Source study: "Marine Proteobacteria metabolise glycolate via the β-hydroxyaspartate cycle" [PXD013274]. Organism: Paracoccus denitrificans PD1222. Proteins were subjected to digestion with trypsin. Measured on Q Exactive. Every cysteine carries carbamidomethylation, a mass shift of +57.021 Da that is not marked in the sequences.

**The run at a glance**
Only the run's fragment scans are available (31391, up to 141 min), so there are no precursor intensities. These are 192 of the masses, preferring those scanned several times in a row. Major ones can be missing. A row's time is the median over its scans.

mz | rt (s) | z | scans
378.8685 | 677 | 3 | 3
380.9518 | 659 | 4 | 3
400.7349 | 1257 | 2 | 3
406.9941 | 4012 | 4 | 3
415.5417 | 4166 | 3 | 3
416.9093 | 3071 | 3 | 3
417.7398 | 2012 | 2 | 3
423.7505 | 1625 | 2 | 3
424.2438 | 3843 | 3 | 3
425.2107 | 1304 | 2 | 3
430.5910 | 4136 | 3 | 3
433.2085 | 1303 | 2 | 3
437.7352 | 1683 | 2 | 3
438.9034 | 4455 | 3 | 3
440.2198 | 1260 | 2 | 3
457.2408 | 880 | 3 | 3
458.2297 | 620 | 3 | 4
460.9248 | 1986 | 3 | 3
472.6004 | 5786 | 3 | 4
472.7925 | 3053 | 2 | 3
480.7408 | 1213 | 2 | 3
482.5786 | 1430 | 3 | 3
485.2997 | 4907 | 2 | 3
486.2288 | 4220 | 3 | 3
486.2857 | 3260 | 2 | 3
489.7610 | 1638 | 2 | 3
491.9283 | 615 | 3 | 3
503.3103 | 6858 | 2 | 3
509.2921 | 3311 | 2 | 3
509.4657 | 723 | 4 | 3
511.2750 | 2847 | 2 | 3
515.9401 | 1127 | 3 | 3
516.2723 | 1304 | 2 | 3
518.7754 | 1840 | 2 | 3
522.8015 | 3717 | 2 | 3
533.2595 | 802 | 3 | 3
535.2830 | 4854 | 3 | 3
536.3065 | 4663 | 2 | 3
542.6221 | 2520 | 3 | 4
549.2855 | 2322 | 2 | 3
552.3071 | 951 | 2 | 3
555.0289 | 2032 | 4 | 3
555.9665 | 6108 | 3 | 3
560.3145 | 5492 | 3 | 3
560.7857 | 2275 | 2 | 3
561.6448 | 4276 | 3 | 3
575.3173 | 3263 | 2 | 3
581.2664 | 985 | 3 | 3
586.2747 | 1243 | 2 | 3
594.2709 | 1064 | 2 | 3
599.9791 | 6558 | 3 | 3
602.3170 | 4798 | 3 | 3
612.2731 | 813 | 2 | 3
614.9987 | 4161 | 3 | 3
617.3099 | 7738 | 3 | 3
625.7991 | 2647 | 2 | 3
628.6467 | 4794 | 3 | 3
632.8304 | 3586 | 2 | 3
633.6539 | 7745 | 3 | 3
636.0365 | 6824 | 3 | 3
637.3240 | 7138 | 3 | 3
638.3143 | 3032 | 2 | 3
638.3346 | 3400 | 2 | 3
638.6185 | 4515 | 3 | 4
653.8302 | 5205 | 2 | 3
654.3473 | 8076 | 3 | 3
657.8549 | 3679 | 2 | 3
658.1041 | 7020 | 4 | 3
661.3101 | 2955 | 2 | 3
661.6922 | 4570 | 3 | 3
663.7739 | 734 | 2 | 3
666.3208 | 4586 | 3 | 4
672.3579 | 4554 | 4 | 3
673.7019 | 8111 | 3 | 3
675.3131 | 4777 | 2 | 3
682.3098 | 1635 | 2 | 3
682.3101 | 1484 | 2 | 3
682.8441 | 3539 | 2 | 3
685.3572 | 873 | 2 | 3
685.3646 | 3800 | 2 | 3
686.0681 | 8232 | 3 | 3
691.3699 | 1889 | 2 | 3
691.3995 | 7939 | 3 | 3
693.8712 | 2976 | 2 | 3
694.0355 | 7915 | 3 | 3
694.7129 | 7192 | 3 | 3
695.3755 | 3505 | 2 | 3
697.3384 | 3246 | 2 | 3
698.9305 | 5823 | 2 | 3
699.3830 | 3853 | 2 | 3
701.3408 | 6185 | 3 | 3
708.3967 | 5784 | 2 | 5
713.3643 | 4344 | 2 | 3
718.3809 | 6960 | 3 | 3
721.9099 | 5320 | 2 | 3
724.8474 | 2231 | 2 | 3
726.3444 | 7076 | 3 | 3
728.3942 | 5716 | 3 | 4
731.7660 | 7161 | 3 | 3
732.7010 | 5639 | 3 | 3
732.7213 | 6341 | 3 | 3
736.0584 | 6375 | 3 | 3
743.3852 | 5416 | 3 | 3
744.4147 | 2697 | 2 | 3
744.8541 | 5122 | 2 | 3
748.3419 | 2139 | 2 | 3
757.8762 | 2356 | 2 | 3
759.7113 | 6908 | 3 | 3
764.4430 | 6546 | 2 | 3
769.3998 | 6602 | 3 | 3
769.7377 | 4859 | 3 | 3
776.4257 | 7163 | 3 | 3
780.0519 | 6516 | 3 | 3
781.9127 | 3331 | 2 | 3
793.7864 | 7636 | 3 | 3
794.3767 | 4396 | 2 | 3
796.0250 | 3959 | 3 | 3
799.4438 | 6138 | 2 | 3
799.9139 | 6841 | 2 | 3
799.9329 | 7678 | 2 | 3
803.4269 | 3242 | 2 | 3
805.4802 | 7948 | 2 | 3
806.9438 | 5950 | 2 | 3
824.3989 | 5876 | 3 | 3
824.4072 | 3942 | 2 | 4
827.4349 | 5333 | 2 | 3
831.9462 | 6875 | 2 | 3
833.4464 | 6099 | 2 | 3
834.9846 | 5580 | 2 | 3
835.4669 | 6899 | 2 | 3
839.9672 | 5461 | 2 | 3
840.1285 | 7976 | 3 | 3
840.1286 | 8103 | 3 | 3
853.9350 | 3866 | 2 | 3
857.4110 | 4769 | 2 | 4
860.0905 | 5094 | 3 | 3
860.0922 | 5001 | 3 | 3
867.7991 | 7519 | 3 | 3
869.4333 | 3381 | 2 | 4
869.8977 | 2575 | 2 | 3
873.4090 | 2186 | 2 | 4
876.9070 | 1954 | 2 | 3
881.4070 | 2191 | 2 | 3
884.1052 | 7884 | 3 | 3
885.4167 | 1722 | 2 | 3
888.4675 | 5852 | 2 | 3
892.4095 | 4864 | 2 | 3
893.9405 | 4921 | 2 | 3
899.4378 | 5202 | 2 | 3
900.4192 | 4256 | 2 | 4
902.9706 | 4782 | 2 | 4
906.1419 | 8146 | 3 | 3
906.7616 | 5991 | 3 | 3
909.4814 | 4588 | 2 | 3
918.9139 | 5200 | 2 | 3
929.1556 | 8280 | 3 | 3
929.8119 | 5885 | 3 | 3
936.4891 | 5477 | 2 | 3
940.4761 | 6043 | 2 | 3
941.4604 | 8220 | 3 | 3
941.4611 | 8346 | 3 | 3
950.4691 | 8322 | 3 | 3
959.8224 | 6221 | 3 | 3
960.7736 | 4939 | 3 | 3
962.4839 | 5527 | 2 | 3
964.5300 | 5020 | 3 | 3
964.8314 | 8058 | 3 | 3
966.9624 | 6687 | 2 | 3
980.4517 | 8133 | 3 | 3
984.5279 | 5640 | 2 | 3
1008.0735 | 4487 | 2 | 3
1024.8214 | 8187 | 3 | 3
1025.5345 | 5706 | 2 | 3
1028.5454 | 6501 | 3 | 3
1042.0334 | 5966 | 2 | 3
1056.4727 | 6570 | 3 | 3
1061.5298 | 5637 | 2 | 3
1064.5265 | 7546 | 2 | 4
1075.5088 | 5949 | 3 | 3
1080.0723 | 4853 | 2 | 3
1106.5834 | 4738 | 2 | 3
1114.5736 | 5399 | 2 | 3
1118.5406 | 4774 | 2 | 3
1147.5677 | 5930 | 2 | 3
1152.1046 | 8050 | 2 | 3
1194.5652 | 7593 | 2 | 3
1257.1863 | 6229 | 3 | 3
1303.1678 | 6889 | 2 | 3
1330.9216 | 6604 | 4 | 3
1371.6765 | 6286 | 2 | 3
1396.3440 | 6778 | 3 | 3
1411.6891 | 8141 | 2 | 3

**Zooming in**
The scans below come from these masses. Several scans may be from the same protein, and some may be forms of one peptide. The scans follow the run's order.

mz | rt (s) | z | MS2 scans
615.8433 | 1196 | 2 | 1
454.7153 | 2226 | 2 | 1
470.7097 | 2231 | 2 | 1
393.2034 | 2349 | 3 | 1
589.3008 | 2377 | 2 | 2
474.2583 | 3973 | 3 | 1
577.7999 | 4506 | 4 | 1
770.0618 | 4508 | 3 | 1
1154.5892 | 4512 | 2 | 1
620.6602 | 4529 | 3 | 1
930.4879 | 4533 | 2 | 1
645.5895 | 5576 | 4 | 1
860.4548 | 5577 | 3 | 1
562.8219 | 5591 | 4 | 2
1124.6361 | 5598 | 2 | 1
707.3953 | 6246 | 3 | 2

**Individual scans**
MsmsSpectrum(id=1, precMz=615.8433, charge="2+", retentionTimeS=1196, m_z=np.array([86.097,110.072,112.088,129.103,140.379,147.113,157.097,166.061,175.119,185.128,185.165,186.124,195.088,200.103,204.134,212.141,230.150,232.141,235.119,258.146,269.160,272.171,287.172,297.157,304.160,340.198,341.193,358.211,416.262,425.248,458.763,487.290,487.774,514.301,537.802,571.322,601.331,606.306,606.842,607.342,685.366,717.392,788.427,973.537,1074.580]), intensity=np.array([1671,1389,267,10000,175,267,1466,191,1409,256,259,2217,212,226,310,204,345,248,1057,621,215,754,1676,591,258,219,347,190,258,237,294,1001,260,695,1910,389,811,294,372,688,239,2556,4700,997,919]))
Assignment: GVTGKATEAALGR (prob. 0.99)
From: Serine hydroxymethyltransferase (glyA, A1B0I7)
Ions assigned:
  86.097 immonium L/I
  112.088 immonium R-NH3
  129.103 a_2
  157.097 b_2
  175.119 y_1
  185.128 internal-AL
  186.124 internal-GK
  230.150 a_3
  232.141 y_2
  258.146 b_3
  269.160 internal-TGK-H2O
  287.172 internal-TGK
  297.157 b_4-H2O
  358.211 internal-TGKA
  416.262 y_4
  425.248 b_5-H2O
  458.763 y_9(2+)
  487.290 y_5
  514.301 b_6
  537.802 y_11(2+)
  606.842 p-H2O(2+)
  607.342 p-NH3(2+)
  717.392 y_7
  788.427 y_8
  973.537 y_10
  1074.580 y_11

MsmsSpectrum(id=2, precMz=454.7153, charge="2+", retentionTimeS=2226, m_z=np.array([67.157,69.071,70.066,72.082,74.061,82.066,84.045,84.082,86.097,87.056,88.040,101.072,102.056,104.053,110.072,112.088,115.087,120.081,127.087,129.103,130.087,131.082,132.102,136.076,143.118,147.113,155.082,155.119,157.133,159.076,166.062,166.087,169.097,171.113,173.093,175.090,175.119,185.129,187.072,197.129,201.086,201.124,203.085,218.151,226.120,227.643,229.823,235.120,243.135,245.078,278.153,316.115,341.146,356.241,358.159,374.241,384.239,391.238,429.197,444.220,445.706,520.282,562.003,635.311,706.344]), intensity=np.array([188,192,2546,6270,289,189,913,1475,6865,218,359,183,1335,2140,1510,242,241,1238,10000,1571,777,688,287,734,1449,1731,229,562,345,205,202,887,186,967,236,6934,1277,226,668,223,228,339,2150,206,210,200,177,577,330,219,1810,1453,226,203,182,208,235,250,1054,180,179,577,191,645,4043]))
Assignment: AMADELMK (prob. 0.99)
From: Serine hydroxymethyltransferase (glyA, A1B0I7)
Ions assigned:
  84.045 immonium E-H2O
  84.082 immonium K-NH3
  86.097 immonium L/I
  88.040 immonium D
  102.056 immonium E
  104.053 immonium M
  129.103 y_1-H2O
  130.087 y_1-NH3
  147.113 y_1
  175.090 a_2
  203.085 b_2
  278.153 y_2
  316.115 internal-ADE
  358.159 internal-DEL
  391.238 y_3
  429.197 internal-ADEL
  445.706 p-H2O(2+)
  520.282 y_4
  635.311 y_5
  706.344 y_6

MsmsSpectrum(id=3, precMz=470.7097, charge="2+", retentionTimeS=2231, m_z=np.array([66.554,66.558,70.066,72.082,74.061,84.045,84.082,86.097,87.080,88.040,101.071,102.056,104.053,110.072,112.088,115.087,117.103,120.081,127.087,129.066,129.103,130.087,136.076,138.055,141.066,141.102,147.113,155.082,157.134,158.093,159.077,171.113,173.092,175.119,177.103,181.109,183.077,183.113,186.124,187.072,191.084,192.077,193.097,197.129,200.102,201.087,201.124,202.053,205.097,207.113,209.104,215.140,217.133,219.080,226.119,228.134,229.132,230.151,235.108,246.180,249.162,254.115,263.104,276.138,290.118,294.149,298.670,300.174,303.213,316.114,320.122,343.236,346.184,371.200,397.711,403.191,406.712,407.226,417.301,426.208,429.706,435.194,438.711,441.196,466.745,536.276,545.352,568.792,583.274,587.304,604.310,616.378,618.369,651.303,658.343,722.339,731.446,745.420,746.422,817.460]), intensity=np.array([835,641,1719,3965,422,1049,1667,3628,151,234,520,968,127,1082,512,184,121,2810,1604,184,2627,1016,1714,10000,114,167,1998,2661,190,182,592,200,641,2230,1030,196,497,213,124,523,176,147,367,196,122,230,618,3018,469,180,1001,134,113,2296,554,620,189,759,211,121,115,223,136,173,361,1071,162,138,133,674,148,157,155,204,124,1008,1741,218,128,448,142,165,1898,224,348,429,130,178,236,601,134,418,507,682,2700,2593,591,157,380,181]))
Assignment: AM(ox)ADELM(ox)K (prob. 0.99)
From: Serine hydroxymethyltransferase (glyA, A1B0I7)
Ions assigned:
  84.045 immonium E-H2O
  84.082 immonium K-NH3
  86.097 immonium L/I
  88.040 immonium D
  102.056 immonium E
  104.053 immonium M
  129.103 y_1-H2O
  130.087 y_1-NH3
  147.113 y_1
  155.082 b_2-CH4SO
  191.084 a_2
  219.080 b_2
  226.119 b_3-CH4SO
  230.151 y_2-CH4SO
  276.138 y_2-H2O
  290.118 b_3
  294.149 y_2
  343.236 y_3-CH4SO
  403.191 y_7-CH4SO(2+)
  435.194 y_7(2+)
  438.711 p-CH4SO(2+)
  536.276 y_4
  583.274 b_6-CH4SO
  587.304 y_5-CH4SO
  651.303 y_5
  658.343 y_6-CH4SO
  722.339 y_6

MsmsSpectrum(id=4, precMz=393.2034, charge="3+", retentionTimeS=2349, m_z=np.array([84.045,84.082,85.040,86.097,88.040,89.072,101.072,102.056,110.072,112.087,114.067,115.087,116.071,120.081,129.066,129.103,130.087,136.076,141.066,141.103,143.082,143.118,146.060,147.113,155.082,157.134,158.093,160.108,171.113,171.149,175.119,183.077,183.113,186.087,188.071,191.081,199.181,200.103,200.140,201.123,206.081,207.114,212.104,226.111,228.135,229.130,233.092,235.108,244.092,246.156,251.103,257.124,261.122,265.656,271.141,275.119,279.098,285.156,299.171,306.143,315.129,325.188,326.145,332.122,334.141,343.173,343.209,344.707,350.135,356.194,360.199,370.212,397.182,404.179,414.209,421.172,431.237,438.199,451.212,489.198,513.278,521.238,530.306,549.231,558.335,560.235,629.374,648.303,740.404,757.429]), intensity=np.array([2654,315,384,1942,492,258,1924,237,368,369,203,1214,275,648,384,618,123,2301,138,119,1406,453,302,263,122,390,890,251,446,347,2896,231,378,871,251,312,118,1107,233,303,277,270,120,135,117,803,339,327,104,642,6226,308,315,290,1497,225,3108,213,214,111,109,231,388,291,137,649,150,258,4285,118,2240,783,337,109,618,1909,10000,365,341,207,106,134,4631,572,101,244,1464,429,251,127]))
Assignment: DYAAQVVANAR (prob. 0.99)
From: Serine hydroxymethyltransferase (glyA, A1B0I7)
Ions assigned:
  84.045 immonium Q-NH3
  88.040 a_1
  101.072 immonium Q
  112.087 immonium R-NH3
  115.087 internal-AA-CO
  136.076 immonium Y
  143.082 internal-AA
  143.118 internal-VA-CO
  158.093 y_1-NH3
  171.113 internal-VA
  175.119 y_1
  186.087 internal-AN
  200.103 internal-AQ
  200.140 internal-QV-CO
  207.114 internal-YA-CO
  228.135 internal-QV
  229.130 y_2-NH3
  235.108 internal-YA
  246.156 y_2
  251.103 a_2
  257.124 internal-ANA
  265.656 y_5(2+)
  271.141 internal-AAQ
  279.098 b_2
  285.156 internal-VAN
  299.171 internal-AQV
  306.143 internal-YAA
  332.122 b_3-H2O
  343.173 y_3-NH3
  350.135 b_3
  356.194 internal-VANA
  360.199 y_3
  370.212 internal-AAQV
  414.209 y_4-NH3
  421.172 b_4
  431.237 y_4
  513.278 y_5-NH3
  521.238 a_5
  530.306 y_5
  549.231 b_5
  629.374 y_6
  648.303 b_6
  740.404 y_7-NH3
  757.429 y_7

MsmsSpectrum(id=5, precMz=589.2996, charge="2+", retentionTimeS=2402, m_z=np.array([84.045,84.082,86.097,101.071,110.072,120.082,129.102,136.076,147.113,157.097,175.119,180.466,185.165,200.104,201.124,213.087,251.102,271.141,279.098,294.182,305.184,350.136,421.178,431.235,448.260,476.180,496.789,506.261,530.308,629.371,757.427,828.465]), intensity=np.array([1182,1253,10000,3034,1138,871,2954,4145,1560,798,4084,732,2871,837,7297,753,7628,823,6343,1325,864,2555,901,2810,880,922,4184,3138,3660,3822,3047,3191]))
Same neutral mass as scan 4, in a different charge state. The peaks in common include scan 4's b_2, b_3, b_4, y_1, y_4, y_5, y_6 and y_7.
Assignment: DYAAQVVANAR (prob. 0.99)
From: Serine hydroxymethyltransferase (glyA, A1B0I7)
Ions assigned:
  84.045 immonium Q-NH3
  101.071 immonium Q
  136.076 immonium Y
  175.119 y_1
  200.104 internal-AQ
  251.102 a_2
  271.141 internal-AAQ
  279.098 b_2
  350.136 b_3
  421.178 b_4
  431.235 y_4
  530.308 y_5
  629.371 y_6
  757.427 y_7
  828.465 y_8

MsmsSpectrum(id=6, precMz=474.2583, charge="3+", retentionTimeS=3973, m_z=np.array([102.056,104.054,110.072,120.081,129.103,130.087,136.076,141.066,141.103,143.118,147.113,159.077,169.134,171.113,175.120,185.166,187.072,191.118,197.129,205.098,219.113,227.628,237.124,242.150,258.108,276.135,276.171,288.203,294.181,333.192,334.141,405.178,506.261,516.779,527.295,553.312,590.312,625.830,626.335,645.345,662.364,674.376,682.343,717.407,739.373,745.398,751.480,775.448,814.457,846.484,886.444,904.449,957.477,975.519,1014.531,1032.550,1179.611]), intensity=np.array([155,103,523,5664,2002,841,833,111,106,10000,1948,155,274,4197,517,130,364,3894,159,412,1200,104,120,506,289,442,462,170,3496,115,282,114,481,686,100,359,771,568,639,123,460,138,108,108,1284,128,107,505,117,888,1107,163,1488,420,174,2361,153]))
Assignment: AVAFGEALRPDFK (prob. 0.99)
From: Serine hydroxymethyltransferase (glyA, A1B0I7)
Ions assigned:
  102.056 immonium E
  120.081 immonium F
  129.103 y_1-H2O
  130.087 y_1-NH3
  143.118 a_2
  147.113 y_1
  159.077 internal-GE-CO
  171.113 b_2
  187.072 internal-GE
  191.118 internal-AF-CO
  205.098 internal-FG
  219.113 internal-AF
  242.150 b_3
  258.108 internal-GEA
  276.135 internal-AFG
  276.171 y_2-H2O
  294.181 y_2
  334.141 internal-FGE
  405.178 internal-AFGE
  506.261 y_4
  516.779 y_9(2+)
  590.312 y_10(2+)
  625.830 y_11(2+)
  626.335 y_11(2+)+i
  662.364 y_5
  775.448 y_6
  846.484 y_7
  975.519 y_8
  1014.531 y_9-H2O
  1032.550 y_9
  1179.611 y_10

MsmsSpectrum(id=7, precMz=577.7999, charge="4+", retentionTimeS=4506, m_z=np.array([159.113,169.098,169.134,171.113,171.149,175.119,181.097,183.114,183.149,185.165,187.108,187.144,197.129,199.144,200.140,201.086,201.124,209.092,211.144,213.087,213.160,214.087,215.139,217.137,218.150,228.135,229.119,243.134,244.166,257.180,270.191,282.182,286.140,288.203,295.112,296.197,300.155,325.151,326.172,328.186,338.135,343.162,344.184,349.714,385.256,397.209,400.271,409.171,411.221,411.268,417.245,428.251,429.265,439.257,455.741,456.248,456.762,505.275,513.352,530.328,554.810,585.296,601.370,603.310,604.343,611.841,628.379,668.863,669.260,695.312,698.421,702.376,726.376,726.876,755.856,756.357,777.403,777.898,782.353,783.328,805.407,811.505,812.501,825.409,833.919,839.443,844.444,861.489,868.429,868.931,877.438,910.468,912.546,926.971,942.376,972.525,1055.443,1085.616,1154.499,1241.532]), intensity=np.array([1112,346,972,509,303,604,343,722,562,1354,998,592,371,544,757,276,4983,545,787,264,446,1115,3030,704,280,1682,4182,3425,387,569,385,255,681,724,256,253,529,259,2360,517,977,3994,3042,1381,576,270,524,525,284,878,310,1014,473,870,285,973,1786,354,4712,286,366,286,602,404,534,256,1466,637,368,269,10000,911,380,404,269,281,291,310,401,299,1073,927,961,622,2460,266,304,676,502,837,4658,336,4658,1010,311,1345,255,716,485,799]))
Assignment: GGIDIVSGGTDNHLCLADLRPK (prob. 0.99)
From: Serine hydroxymethyltransferase (glyA, A1B0I7)
Ions assigned:
  200.140 a_3
  228.135 b_3
  244.166 y_2
  257.180 y_4(2+)
  286.140 internal-GID
  300.155 internal-LAD
  325.151 b_4-H2O
  328.186 internal-DIV
  343.162 b_4
  400.271 y_3
  428.251 a_5
  456.248 b_5
  513.352 y_4
  585.296 y_16(3+)
  611.841 y_10(2+)
  628.379 y_5
  668.863 y_11(2+)
  726.376 y_12(2+)
  726.876 y_12(2+)+i
  805.407 y_14(2+)
  812.501 y_7
  825.409 y_15-NH3(2+)
  833.919 y_15(2+)
  868.429 y_16-H2O(2+)
  868.931 y_16-NH3(2+)
  877.438 y_16(2+)
  926.971 y_17(2+)
  972.525 y_8
  1085.616 y_9
Likely interfering peptide: LETLPAIIER/2 at m/z 577.84, with y_1 175.119, b_2 243.134, b_3 344.184, y_3 417.245, y_4 530.328, y_5 601.370, y_6 698.421, y_7 811.505

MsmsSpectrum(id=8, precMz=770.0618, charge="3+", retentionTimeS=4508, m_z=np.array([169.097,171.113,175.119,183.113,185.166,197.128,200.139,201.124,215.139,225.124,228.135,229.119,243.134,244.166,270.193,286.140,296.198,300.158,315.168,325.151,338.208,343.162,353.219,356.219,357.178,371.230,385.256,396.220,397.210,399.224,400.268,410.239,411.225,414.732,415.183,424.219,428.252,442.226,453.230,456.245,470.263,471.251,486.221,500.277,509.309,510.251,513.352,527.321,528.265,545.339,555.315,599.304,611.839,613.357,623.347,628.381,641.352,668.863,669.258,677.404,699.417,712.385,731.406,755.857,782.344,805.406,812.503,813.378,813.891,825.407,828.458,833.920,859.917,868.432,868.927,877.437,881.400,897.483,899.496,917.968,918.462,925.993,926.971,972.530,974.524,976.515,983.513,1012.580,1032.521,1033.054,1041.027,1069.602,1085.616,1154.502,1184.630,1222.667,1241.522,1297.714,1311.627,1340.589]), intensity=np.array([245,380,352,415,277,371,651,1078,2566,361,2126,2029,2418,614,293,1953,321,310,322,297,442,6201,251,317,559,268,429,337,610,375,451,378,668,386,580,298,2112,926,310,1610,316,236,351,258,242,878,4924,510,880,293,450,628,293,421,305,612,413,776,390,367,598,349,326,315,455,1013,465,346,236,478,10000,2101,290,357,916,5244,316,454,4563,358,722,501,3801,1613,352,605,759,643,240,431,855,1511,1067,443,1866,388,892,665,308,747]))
The same neutral mass as scan 7, at another charge and at about the same time. Shared peaks include scan 7's y_8, y_9, y_10(2+), y_11(2+), y_14(2+), y_15(2+), y_16(2+) and y_17(2+).
Assignment: GGIDIVSGGTDNHLCLADLRPK (prob. 0.99)
From: Serine hydroxymethyltransferase (glyA, A1B0I7)
Ions assigned:
  171.113 internal-GI
  200.139 a_3
  201.124 internal-ID-CO
  228.135 b_3
  229.119 internal-ID
  244.166 y_2
  270.193 internal-LR
  286.140 internal-GID
  300.158 internal-LAD
  315.168 a_4
  325.151 b_4-H2O
  343.162 b_4
  399.224 internal-GIDI
  400.268 y_3
  428.252 a_5
  456.245 b_5
  513.352 y_4
  527.321 a_6
  555.315 b_6
  611.839 y_10(2+)
  628.381 y_5
  668.863 y_11(2+)
  699.417 y_6
  805.406 y_14(2+)
  812.503 y_7
  825.407 y_15-NH3(2+)
  833.920 y_15(2+)
  868.432 y_16-H2O(2+)
  868.927 y_16-NH3(2+)
  877.437 y_16(2+)
  917.968 y_17-H2O(2+)
  918.462 y_17-NH3(2+)
  926.971 y_17(2+)
  972.530 y_8
  983.513 y_18(2+)
  1032.521 y_19-NH3(2+)
  1041.027 y_19(2+)
  1085.616 y_9
  1222.667 y_10
Likely interfering peptide: EILDGLAPGETVVAR/2 at m/z 770.42, with y_1 175.119, b_2 243.134, b_3 356.219, b_5 528.265, y_5 545.339, b_6 641.352, b_7 712.385, y_7 731.406, y_8 828.458, y_9 899.496, y_10 1012.580, y_11 1069.602, y_12 1184.630, y_13 1297.714

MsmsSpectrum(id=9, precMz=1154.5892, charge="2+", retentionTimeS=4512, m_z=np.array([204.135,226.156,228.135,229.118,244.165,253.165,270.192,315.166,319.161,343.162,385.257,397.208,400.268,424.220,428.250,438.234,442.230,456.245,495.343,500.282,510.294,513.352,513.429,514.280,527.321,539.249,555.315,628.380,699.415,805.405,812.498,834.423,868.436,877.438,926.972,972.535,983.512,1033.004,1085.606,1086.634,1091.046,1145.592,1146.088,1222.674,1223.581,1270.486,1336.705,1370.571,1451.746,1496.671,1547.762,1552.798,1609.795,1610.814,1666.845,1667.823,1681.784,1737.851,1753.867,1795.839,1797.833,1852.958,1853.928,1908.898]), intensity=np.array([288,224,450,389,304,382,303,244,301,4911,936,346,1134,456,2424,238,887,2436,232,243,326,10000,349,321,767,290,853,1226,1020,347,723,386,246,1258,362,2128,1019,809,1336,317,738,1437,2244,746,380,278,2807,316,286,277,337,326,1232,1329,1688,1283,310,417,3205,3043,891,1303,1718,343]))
The same neutral mass as scan 8, in a different charge state and at about the same time. Recurring here: scan 8's y_7, y_8, y_9, y_10, y_14(2+), y_16(2+), y_17(2+) and y_18(2+).
Assignment: GGIDIVSGGTDNHLCLADLRPK (prob. 0.99)
From: Serine hydroxymethyltransferase (glyA, A1B0I7)
Ions assigned:
  226.156 y_2-H2O
  228.135 b_3
  229.118 internal-ID
  244.165 y_2
  270.192 internal-LR
  315.166 a_4
  343.162 b_4
  400.268 y_3
  428.250 a_5
  438.234 b_5-H2O
  456.245 b_5
  495.343 y_4-H2O
  513.352 y_4
  527.321 a_6
  555.315 b_6
  628.380 y_5
  699.415 y_6
  805.405 y_14(2+)
  812.498 y_7
  868.436 y_16-H2O(2+)
  877.438 y_16(2+)
  926.972 y_17(2+)
  972.535 y_8
  983.512 y_18(2+)
  1033.004 b_20(2+)
  1085.606 y_9
  1145.592 p-H2O(2+)
  1146.088 p-NH3(2+)
  1222.674 y_10
  1223.581 b_13
  1336.705 y_11
  1451.746 y_12
  1496.671 b_15
  1552.798 y_13
  1609.795 b_16
  1666.845 y_15
  1753.867 y_16
  1795.839 b_18
  1852.958 y_17
  1908.898 b_19

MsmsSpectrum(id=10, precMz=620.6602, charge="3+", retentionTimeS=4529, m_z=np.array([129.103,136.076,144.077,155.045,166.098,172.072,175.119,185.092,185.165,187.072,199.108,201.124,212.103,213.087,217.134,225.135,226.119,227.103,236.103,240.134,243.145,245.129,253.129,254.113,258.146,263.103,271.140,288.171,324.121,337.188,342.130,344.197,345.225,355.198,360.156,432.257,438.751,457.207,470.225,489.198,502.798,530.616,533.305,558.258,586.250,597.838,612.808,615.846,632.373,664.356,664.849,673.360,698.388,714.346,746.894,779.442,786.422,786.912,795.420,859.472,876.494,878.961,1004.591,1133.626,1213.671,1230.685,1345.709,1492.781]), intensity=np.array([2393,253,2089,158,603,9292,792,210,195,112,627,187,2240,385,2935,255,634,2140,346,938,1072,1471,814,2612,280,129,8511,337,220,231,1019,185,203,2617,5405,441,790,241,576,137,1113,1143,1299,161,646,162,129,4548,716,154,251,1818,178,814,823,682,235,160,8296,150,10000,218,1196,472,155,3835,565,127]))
Assignment: NGVPFDPEKPFVTSGIR (prob. 0.99)
From: Serine hydroxymethyltransferase (glyA, A1B0I7)
Ions assigned:
  144.077 a_2
  155.045 b_2-NH3
  172.072 b_2
  175.119 y_1
  185.092 internal-DP-CO
  199.108 internal-PE-CO
  201.124 internal-VT
  213.087 internal-DP
  217.134 internal-PF-CO
  227.103 internal-PE
  240.134 internal-EK-H2O
  243.145 a_3
  245.129 internal-PF
  253.129 b_3-H2O
  254.113 b_3-NH3
  258.146 internal-EK
  263.103 internal-FD
  271.140 b_3
  324.121 internal-DPE-H2O
  337.188 internal-PEK-H2O
  342.130 internal-DPE
  344.197 internal-VPF
  345.225 y_3
  355.198 internal-PEK
  360.156 internal-PFD
  432.257 y_4
  438.751 y_8(2+)
  457.207 internal-PFDP
  470.225 internal-DPEK
  489.198 internal-FDPE
  502.798 y_9(2+)
  530.616 y_14(3+)
  533.305 y_5
  586.250 internal-PFDPE
  615.846 y_11(2+)
  632.373 y_6
  664.356 y_12-H2O(2+)
  664.849 y_12-NH3(2+)
  673.360 y_12(2+)
  698.388 internal-PEKPFV
  714.346 internal-PFDPEK
  746.894 y_13(2+)
  779.442 y_7
  786.422 y_14-H2O(2+)
  786.912 y_14-NH3(2+)
  795.420 y_14(2+)
  859.472 y_8-NH3
  876.494 y_8
  1004.591 y_9
  1133.626 y_10
  1230.685 y_11
  1345.709 y_12
  1492.781 y_13

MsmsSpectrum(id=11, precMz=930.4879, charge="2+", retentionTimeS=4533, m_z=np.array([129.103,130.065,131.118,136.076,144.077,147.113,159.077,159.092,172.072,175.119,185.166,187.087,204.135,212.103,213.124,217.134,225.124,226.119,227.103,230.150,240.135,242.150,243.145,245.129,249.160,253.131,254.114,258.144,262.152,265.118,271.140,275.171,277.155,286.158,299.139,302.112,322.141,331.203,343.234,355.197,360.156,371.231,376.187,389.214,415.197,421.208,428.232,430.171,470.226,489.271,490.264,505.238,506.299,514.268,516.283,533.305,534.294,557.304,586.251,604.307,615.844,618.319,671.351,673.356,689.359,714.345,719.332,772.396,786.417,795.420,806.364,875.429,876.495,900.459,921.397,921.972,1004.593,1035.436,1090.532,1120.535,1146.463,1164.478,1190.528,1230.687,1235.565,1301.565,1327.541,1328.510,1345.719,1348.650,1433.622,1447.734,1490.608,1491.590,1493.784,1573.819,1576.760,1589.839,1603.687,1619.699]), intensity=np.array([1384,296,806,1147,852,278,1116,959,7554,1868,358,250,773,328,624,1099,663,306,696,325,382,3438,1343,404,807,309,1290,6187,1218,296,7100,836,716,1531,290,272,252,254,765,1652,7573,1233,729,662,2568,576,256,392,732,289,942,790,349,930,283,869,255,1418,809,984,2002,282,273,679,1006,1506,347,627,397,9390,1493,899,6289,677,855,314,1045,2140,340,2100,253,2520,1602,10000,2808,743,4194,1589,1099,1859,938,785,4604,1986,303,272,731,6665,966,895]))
The same neutral mass as scan 10, at another charge and at about the same time. Recurring here: scan 10's y_5, y_8, y_9, y_11, y_11(2+), y_12, y_12(2+) and y_14(2+).
Assignment: NGVPFDPEKPFVTSGIR (prob. 0.99)
From: Serine hydroxymethyltransferase (glyA, A1B0I7)
Ions assigned:
  144.077 a_2
  172.072 b_2
  175.119 y_1
  243.145 a_3
  253.131 b_3-H2O
  254.114 b_3-NH3
  271.140 b_3
  355.197 internal-PEK
  360.156 internal-PFD
  470.226 internal-DPEK
  516.283 y_5-NH3
  533.305 y_5
  586.251 internal-PFDPE
  615.844 y_11(2+)
  673.356 y_12(2+)
  714.345 internal-PFDPEK
  786.417 y_14-H2O(2+)
  795.420 y_14(2+)
  876.495 y_8
  921.972 p-NH3(2+)
  1004.593 y_9
  1230.687 y_11
  1345.719 y_12
  1589.839 y_14
Likely interfering peptide: TGVIYYENDSDVNESR/2 at m/z 930.92, with b_2 159.077, b_3 258.144, y_2 262.152, b_4 371.231, y_4 505.238, b_5 534.294, y_5 604.307, y_6 719.332, y_7 806.364, y_8 921.397, y_9 1035.436, y_10 1164.478, y_11 1327.541, y_12 1490.608, y_13 1603.687

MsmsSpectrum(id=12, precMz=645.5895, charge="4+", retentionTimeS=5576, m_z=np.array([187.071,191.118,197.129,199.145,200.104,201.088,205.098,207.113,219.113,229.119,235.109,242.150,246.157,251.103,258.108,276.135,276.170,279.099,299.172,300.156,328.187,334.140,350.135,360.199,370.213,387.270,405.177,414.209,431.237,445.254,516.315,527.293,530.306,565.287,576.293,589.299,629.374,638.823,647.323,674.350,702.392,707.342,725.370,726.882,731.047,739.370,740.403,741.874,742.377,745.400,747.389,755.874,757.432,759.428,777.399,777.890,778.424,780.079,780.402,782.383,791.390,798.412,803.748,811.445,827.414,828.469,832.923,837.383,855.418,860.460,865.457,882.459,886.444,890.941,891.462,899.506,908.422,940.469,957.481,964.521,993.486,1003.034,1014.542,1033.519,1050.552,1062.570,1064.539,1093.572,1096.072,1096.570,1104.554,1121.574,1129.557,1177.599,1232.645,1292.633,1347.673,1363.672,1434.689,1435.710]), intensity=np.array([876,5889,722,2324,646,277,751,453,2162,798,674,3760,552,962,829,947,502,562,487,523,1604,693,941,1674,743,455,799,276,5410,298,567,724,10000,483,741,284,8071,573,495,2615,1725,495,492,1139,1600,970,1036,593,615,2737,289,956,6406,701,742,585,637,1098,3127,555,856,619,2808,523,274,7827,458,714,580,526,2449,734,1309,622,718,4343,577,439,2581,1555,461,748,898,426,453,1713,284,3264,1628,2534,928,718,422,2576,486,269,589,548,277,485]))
Compared with scan 4, this peptide measures about 1401.74 Da heavier. Recurring here: that scan's y_2, y_3, y_4, y_5, y_6 and y_7.
Assignment: AVAFGEALRPDFKDYAAQVVANAR (prob. 0.99)
From: Serine hydroxymethyltransferase (glyA, A1B0I7)
Ions assigned:
  187.071 internal-GE
  191.118 internal-AF-CO
  199.145 internal-VV
  200.104 internal-AQ
  201.088 internal-EA
  205.098 internal-FG
  207.113 internal-YA-CO
  219.113 internal-AF
  235.109 internal-YA
  242.150 b_3
  246.157 y_2
  251.103 internal-DY-CO
  258.108 internal-GEA
  276.135 internal-AFG
  276.170 internal-FK
  279.099 internal-DY
  299.172 internal-AQV
  334.140 internal-FGE
  350.135 internal-DYA
  360.199 y_3
  405.177 internal-AFGE
  414.209 y_4-NH3
  431.237 y_4
  530.306 y_5
  589.299 y_11(2+)
  629.374 y_6
  726.882 y_13(2+)
  731.047 y_20(3+)
  740.403 y_7-NH3
  757.432 y_7
  803.748 y_22(3+)
  811.445 y_8-NH3
  828.469 y_8
  832.923 y_15(2+)
  899.506 y_9
  1003.034 y_18(2+)
  1062.570 y_10
  1096.072 y_20(2+)
  1096.570 y_20(2+)+i
  1177.599 y_11

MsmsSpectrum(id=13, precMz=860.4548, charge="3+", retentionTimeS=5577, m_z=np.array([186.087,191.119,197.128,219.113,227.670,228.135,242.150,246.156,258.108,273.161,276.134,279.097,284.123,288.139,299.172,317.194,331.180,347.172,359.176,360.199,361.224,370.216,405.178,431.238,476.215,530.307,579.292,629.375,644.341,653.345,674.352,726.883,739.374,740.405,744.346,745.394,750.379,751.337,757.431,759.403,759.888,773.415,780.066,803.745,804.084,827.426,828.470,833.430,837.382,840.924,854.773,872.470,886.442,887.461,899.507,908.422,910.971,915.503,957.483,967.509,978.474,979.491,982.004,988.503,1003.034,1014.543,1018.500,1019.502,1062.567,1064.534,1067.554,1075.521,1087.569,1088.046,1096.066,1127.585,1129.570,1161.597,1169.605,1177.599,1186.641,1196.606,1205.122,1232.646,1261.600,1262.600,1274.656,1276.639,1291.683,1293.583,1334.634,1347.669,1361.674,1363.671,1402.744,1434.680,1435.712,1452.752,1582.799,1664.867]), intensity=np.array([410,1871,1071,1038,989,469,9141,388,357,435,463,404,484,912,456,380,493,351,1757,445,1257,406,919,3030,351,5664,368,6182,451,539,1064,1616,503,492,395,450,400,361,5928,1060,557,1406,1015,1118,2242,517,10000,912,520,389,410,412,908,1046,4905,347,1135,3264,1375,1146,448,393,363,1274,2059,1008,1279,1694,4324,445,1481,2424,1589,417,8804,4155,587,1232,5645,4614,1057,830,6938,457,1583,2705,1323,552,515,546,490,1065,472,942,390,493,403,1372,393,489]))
Same neutral mass as scan 12, in a different charge state and at about the same time. Shared peaks include scan 12's y_8, y_9, y_10, y_11, y_13(2+), y_18(2+), y_20(2+) and y_22(3+).
Assignment: AVAFGEALRPDFKDYAAQVVANAR (prob. 0.99)
From: Serine hydroxymethyltransferase (glyA, A1B0I7)
Ions assigned:
  186.087 internal-AN
  191.119 internal-AF-CO
  219.113 internal-AF
  228.135 internal-QV
  242.150 b_3
  246.156 y_2
  258.108 internal-GEA
  276.134 internal-AFG
  279.097 internal-DY
  299.172 internal-AQV
  360.199 y_3
  405.178 internal-AFGE
  431.238 y_4
  530.307 y_5
  629.375 y_6
  644.341 y_12-H2O(2+)
  653.345 y_12(2+)
  726.883 y_13(2+)
  740.405 y_7-NH3
  750.379 b_14-H2O(2+)
  757.431 y_7
  759.403 b_8
  780.066 y_21(3+)
  803.745 y_22(3+)
  804.084 y_22(3+)+i
  828.470 y_8
  840.924 b_15(2+)
  854.773 p-NH3(3+)
  899.507 y_9
  910.971 y_16(2+)
  915.503 b_9
  967.509 y_17(2+)
  1003.034 y_18(2+)
  1062.567 y_10
  1067.554 y_19(2+)
  1096.066 y_20(2+)
  1127.585 b_11
  1169.605 y_21(2+)
  1177.599 y_11
  1196.606 y_22-NH3(2+)
  1205.122 y_22(2+)
  1274.656 b_12
  1402.744 b_13
  1452.752 y_13

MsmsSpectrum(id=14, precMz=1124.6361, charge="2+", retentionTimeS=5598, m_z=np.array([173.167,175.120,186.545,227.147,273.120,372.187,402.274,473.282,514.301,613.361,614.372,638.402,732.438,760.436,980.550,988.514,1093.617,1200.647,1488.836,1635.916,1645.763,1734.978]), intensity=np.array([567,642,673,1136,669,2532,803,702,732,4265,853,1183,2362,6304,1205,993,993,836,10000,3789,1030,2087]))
Assignment: KINSAVFPGLQGGPLMHVIAAK (prob. 0.90)
From: Serine hydroxymethyltransferase (glyA, A1B0I7)
Ions assigned:
  273.120 internal-NSA
  372.187 internal-NSAV
  402.274 y_4
  514.301 b_5
  613.361 b_6
  638.402 y_6
  732.438 a_7
  760.436 b_7
  980.550 b_19(2+)
  1093.617 y_11
  1488.836 y_15
  1635.916 y_16
  1734.978 y_17

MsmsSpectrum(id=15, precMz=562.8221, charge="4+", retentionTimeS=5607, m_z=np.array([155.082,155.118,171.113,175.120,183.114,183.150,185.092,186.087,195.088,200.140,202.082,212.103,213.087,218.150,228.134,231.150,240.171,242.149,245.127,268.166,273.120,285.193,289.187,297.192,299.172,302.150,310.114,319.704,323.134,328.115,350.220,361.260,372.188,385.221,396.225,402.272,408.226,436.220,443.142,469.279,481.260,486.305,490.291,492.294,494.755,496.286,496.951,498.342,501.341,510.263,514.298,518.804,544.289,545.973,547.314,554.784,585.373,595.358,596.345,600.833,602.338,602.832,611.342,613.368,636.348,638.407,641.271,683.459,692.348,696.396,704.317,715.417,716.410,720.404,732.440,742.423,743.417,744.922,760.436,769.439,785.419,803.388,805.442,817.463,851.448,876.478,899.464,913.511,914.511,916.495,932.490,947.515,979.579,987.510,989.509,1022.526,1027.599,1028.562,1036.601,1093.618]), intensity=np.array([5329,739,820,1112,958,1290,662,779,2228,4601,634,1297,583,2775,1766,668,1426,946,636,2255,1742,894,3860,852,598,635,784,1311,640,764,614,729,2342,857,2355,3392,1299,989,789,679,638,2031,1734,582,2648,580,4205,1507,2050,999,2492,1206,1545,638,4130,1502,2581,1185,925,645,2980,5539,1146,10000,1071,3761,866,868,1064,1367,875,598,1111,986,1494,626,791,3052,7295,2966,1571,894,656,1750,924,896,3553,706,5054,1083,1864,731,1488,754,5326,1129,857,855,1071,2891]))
Same neutral mass as scan 14, in a different charge state and at about the same time. The peaks in common include scan 14's b_5, b_6, b_7, y_4 and y_11.
Assignment: KINSAVFPGLQGGPLMHVIAAK (prob. 0.99)
From: Serine hydroxymethyltransferase (glyA, A1B0I7)
Ions assigned:
  155.082 internal-PG
  171.113 internal-AV
  186.087 internal-QG
  200.140 y_2-H2O
  202.082 internal-NS
  212.103 internal-GGP
  218.150 y_2
  228.134 internal-IN
  242.149 internal-LQ
  245.127 internal-FP
  268.166 internal-PGL
  273.120 internal-NSA
  289.187 y_3
  299.172 internal-GLQ
  302.150 internal-FPG
  319.704 y_6(2+)
  350.220 internal-HVI
  372.188 internal-NSAV
  385.221 y_7(2+)
  396.225 internal-PGLQ
  402.272 y_4
  481.260 internal-LMHV
  486.305 a_5
  490.291 y_9(2+)
  496.286 b_5-H2O
  496.951 y_15(3+)
  501.341 y_5
  514.298 b_5
  518.804 y_10(2+)
  545.973 y_16(3+)
  547.314 y_11(2+)
  585.373 a_6
  595.358 b_6-H2O
  596.345 b_6-NH3
  602.832 y_12-NH3(2+)
  611.342 y_12(2+)
  613.368 b_6
  696.396 y_14(2+)
  732.440 a_7
  742.423 b_7-H2O
  743.417 b_7-NH3
  744.922 y_15(2+)
  760.436 b_7
  769.439 y_7
  914.511 b_9
  979.579 y_9
  1027.599 b_10
  1036.601 y_10
  1093.618 y_11

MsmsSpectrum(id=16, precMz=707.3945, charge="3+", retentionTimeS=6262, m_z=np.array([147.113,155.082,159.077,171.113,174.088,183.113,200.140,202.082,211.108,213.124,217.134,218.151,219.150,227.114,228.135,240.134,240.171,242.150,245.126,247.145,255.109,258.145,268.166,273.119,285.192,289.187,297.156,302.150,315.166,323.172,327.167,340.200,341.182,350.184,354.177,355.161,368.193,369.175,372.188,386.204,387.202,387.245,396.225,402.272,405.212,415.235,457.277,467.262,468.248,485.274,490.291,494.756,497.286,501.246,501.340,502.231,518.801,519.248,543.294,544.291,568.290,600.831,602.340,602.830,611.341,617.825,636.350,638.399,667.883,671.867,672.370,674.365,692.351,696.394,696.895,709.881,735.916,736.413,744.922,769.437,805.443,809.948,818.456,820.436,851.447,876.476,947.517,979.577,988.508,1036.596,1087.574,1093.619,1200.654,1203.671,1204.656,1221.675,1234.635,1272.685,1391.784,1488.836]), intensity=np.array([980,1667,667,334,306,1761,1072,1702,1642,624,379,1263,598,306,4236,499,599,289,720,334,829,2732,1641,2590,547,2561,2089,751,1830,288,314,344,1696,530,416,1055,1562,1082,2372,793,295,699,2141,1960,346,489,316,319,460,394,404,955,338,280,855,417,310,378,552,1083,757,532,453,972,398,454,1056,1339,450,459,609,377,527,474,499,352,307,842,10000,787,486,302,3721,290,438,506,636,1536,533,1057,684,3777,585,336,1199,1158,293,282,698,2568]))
Compared with scan 14, the neutral mass is about 128.10 Da lighter. Recurring here: that scan's y_4, y_6, y_11 and y_15. Shifted by that mass: that scan's b_5 to 386.204 (b_4 here), b_6 to 485.274 (b_5 here).
Assignment: INSAVFPGLQGGPLMHVIAAK (prob. 0.99)
From: Serine hydroxymethyltransferase (glyA, A1B0I7)
Ions assigned:
  147.113 y_1
  155.082 internal-PG
  159.077 internal-SA
  171.113 internal-AV
  174.088 internal-NS-CO
  200.140 a_2
  202.082 internal-NS
  211.108 b_2-NH3
  217.134 internal-FP-CO
  218.151 y_2
  219.150 internal-VF-CO
  228.135 b_2
  240.134 internal-SAV-H2O
  242.150 internal-LQ
  245.126 internal-FP
  247.145 internal-VF
  255.109 internal-NSA-H2O
  258.145 internal-SAV
  268.166 internal-PGL
  273.119 internal-NSA
  289.187 y_3
  297.156 b_3-H2O
  302.150 internal-FPG
  315.166 b_3
  368.193 b_4-H2O
  369.175 b_4-NH3
  372.188 internal-NSAV
  386.204 b_4
  396.225 internal-PGLQ
  402.272 y_4
  405.212 internal-SAVF
  415.235 internal-AVFP
  457.277 a_5
  467.262 b_5-H2O
  468.248 b_5-NH3
  485.274 b_5
  490.291 y_9(2+)
  501.340 y_5
  518.801 y_10(2+)
  602.830 y_12-NH3(2+)
  611.341 y_12(2+)
  638.399 y_6
  667.883 y_13(2+)
  696.394 y_14(2+)
  696.895 y_14(2+)+i
  736.413 y_15-NH3(2+)
  744.922 y_15(2+)
  769.437 y_7
  809.948 y_16-NH3(2+)
  818.456 y_16(2+)
  851.447 b_17-NH3(2+)
  979.577 y_9
  1036.596 y_10
  1093.619 y_11
  1204.656 y_12-NH3
  1221.675 y_12
  1391.784 y_14
  1488.836 y_15

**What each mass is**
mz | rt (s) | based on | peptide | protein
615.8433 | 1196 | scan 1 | GVTGKATEAALGR | glyA
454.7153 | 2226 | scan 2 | AMADELMK | glyA
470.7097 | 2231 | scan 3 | AM(ox)ADELM(ox)K | glyA
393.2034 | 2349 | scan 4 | DYAAQVVANAR | glyA
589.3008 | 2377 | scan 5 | DYAAQVVANAR | glyA
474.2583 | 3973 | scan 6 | AVAFGEALRPDFK | glyA
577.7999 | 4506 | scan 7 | GGIDIVSGGTDNHLCLADLRPK | glyA
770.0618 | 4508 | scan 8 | GGIDIVSGGTDNHLCLADLRPK | glyA
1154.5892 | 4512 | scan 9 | GGIDIVSGGTDNHLCLADLRPK | glyA
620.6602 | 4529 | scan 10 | NGVPFDPEKPFVTSGIR | glyA
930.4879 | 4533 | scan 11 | NGVPFDPEKPFVTSGIR | glyA
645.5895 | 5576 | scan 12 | AVAFGEALRPDFKDYAAQVVANAR | glyA
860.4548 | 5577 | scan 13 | AVAFGEALRPDFKDYAAQVVANAR | glyA
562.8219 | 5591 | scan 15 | KINSAVFPGLQGGPLMHVIAAK | glyA
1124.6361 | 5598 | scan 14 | KINSAVFPGLQGGPLMHVIAAK | glyA
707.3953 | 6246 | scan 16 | INSAVFPGLQGGPLMHVIAAK | glyA

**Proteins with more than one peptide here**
- Scans 1, 2, 3, 4, 5, 6, 7, 8, 9, 10, 11, 12, 13, 14, 15 and 16: 9 peptides of Serine hydroxymethyltransferase (glyA, A1B0I7). These scans cover residues 253-341 and 349-365 of its 427 residues.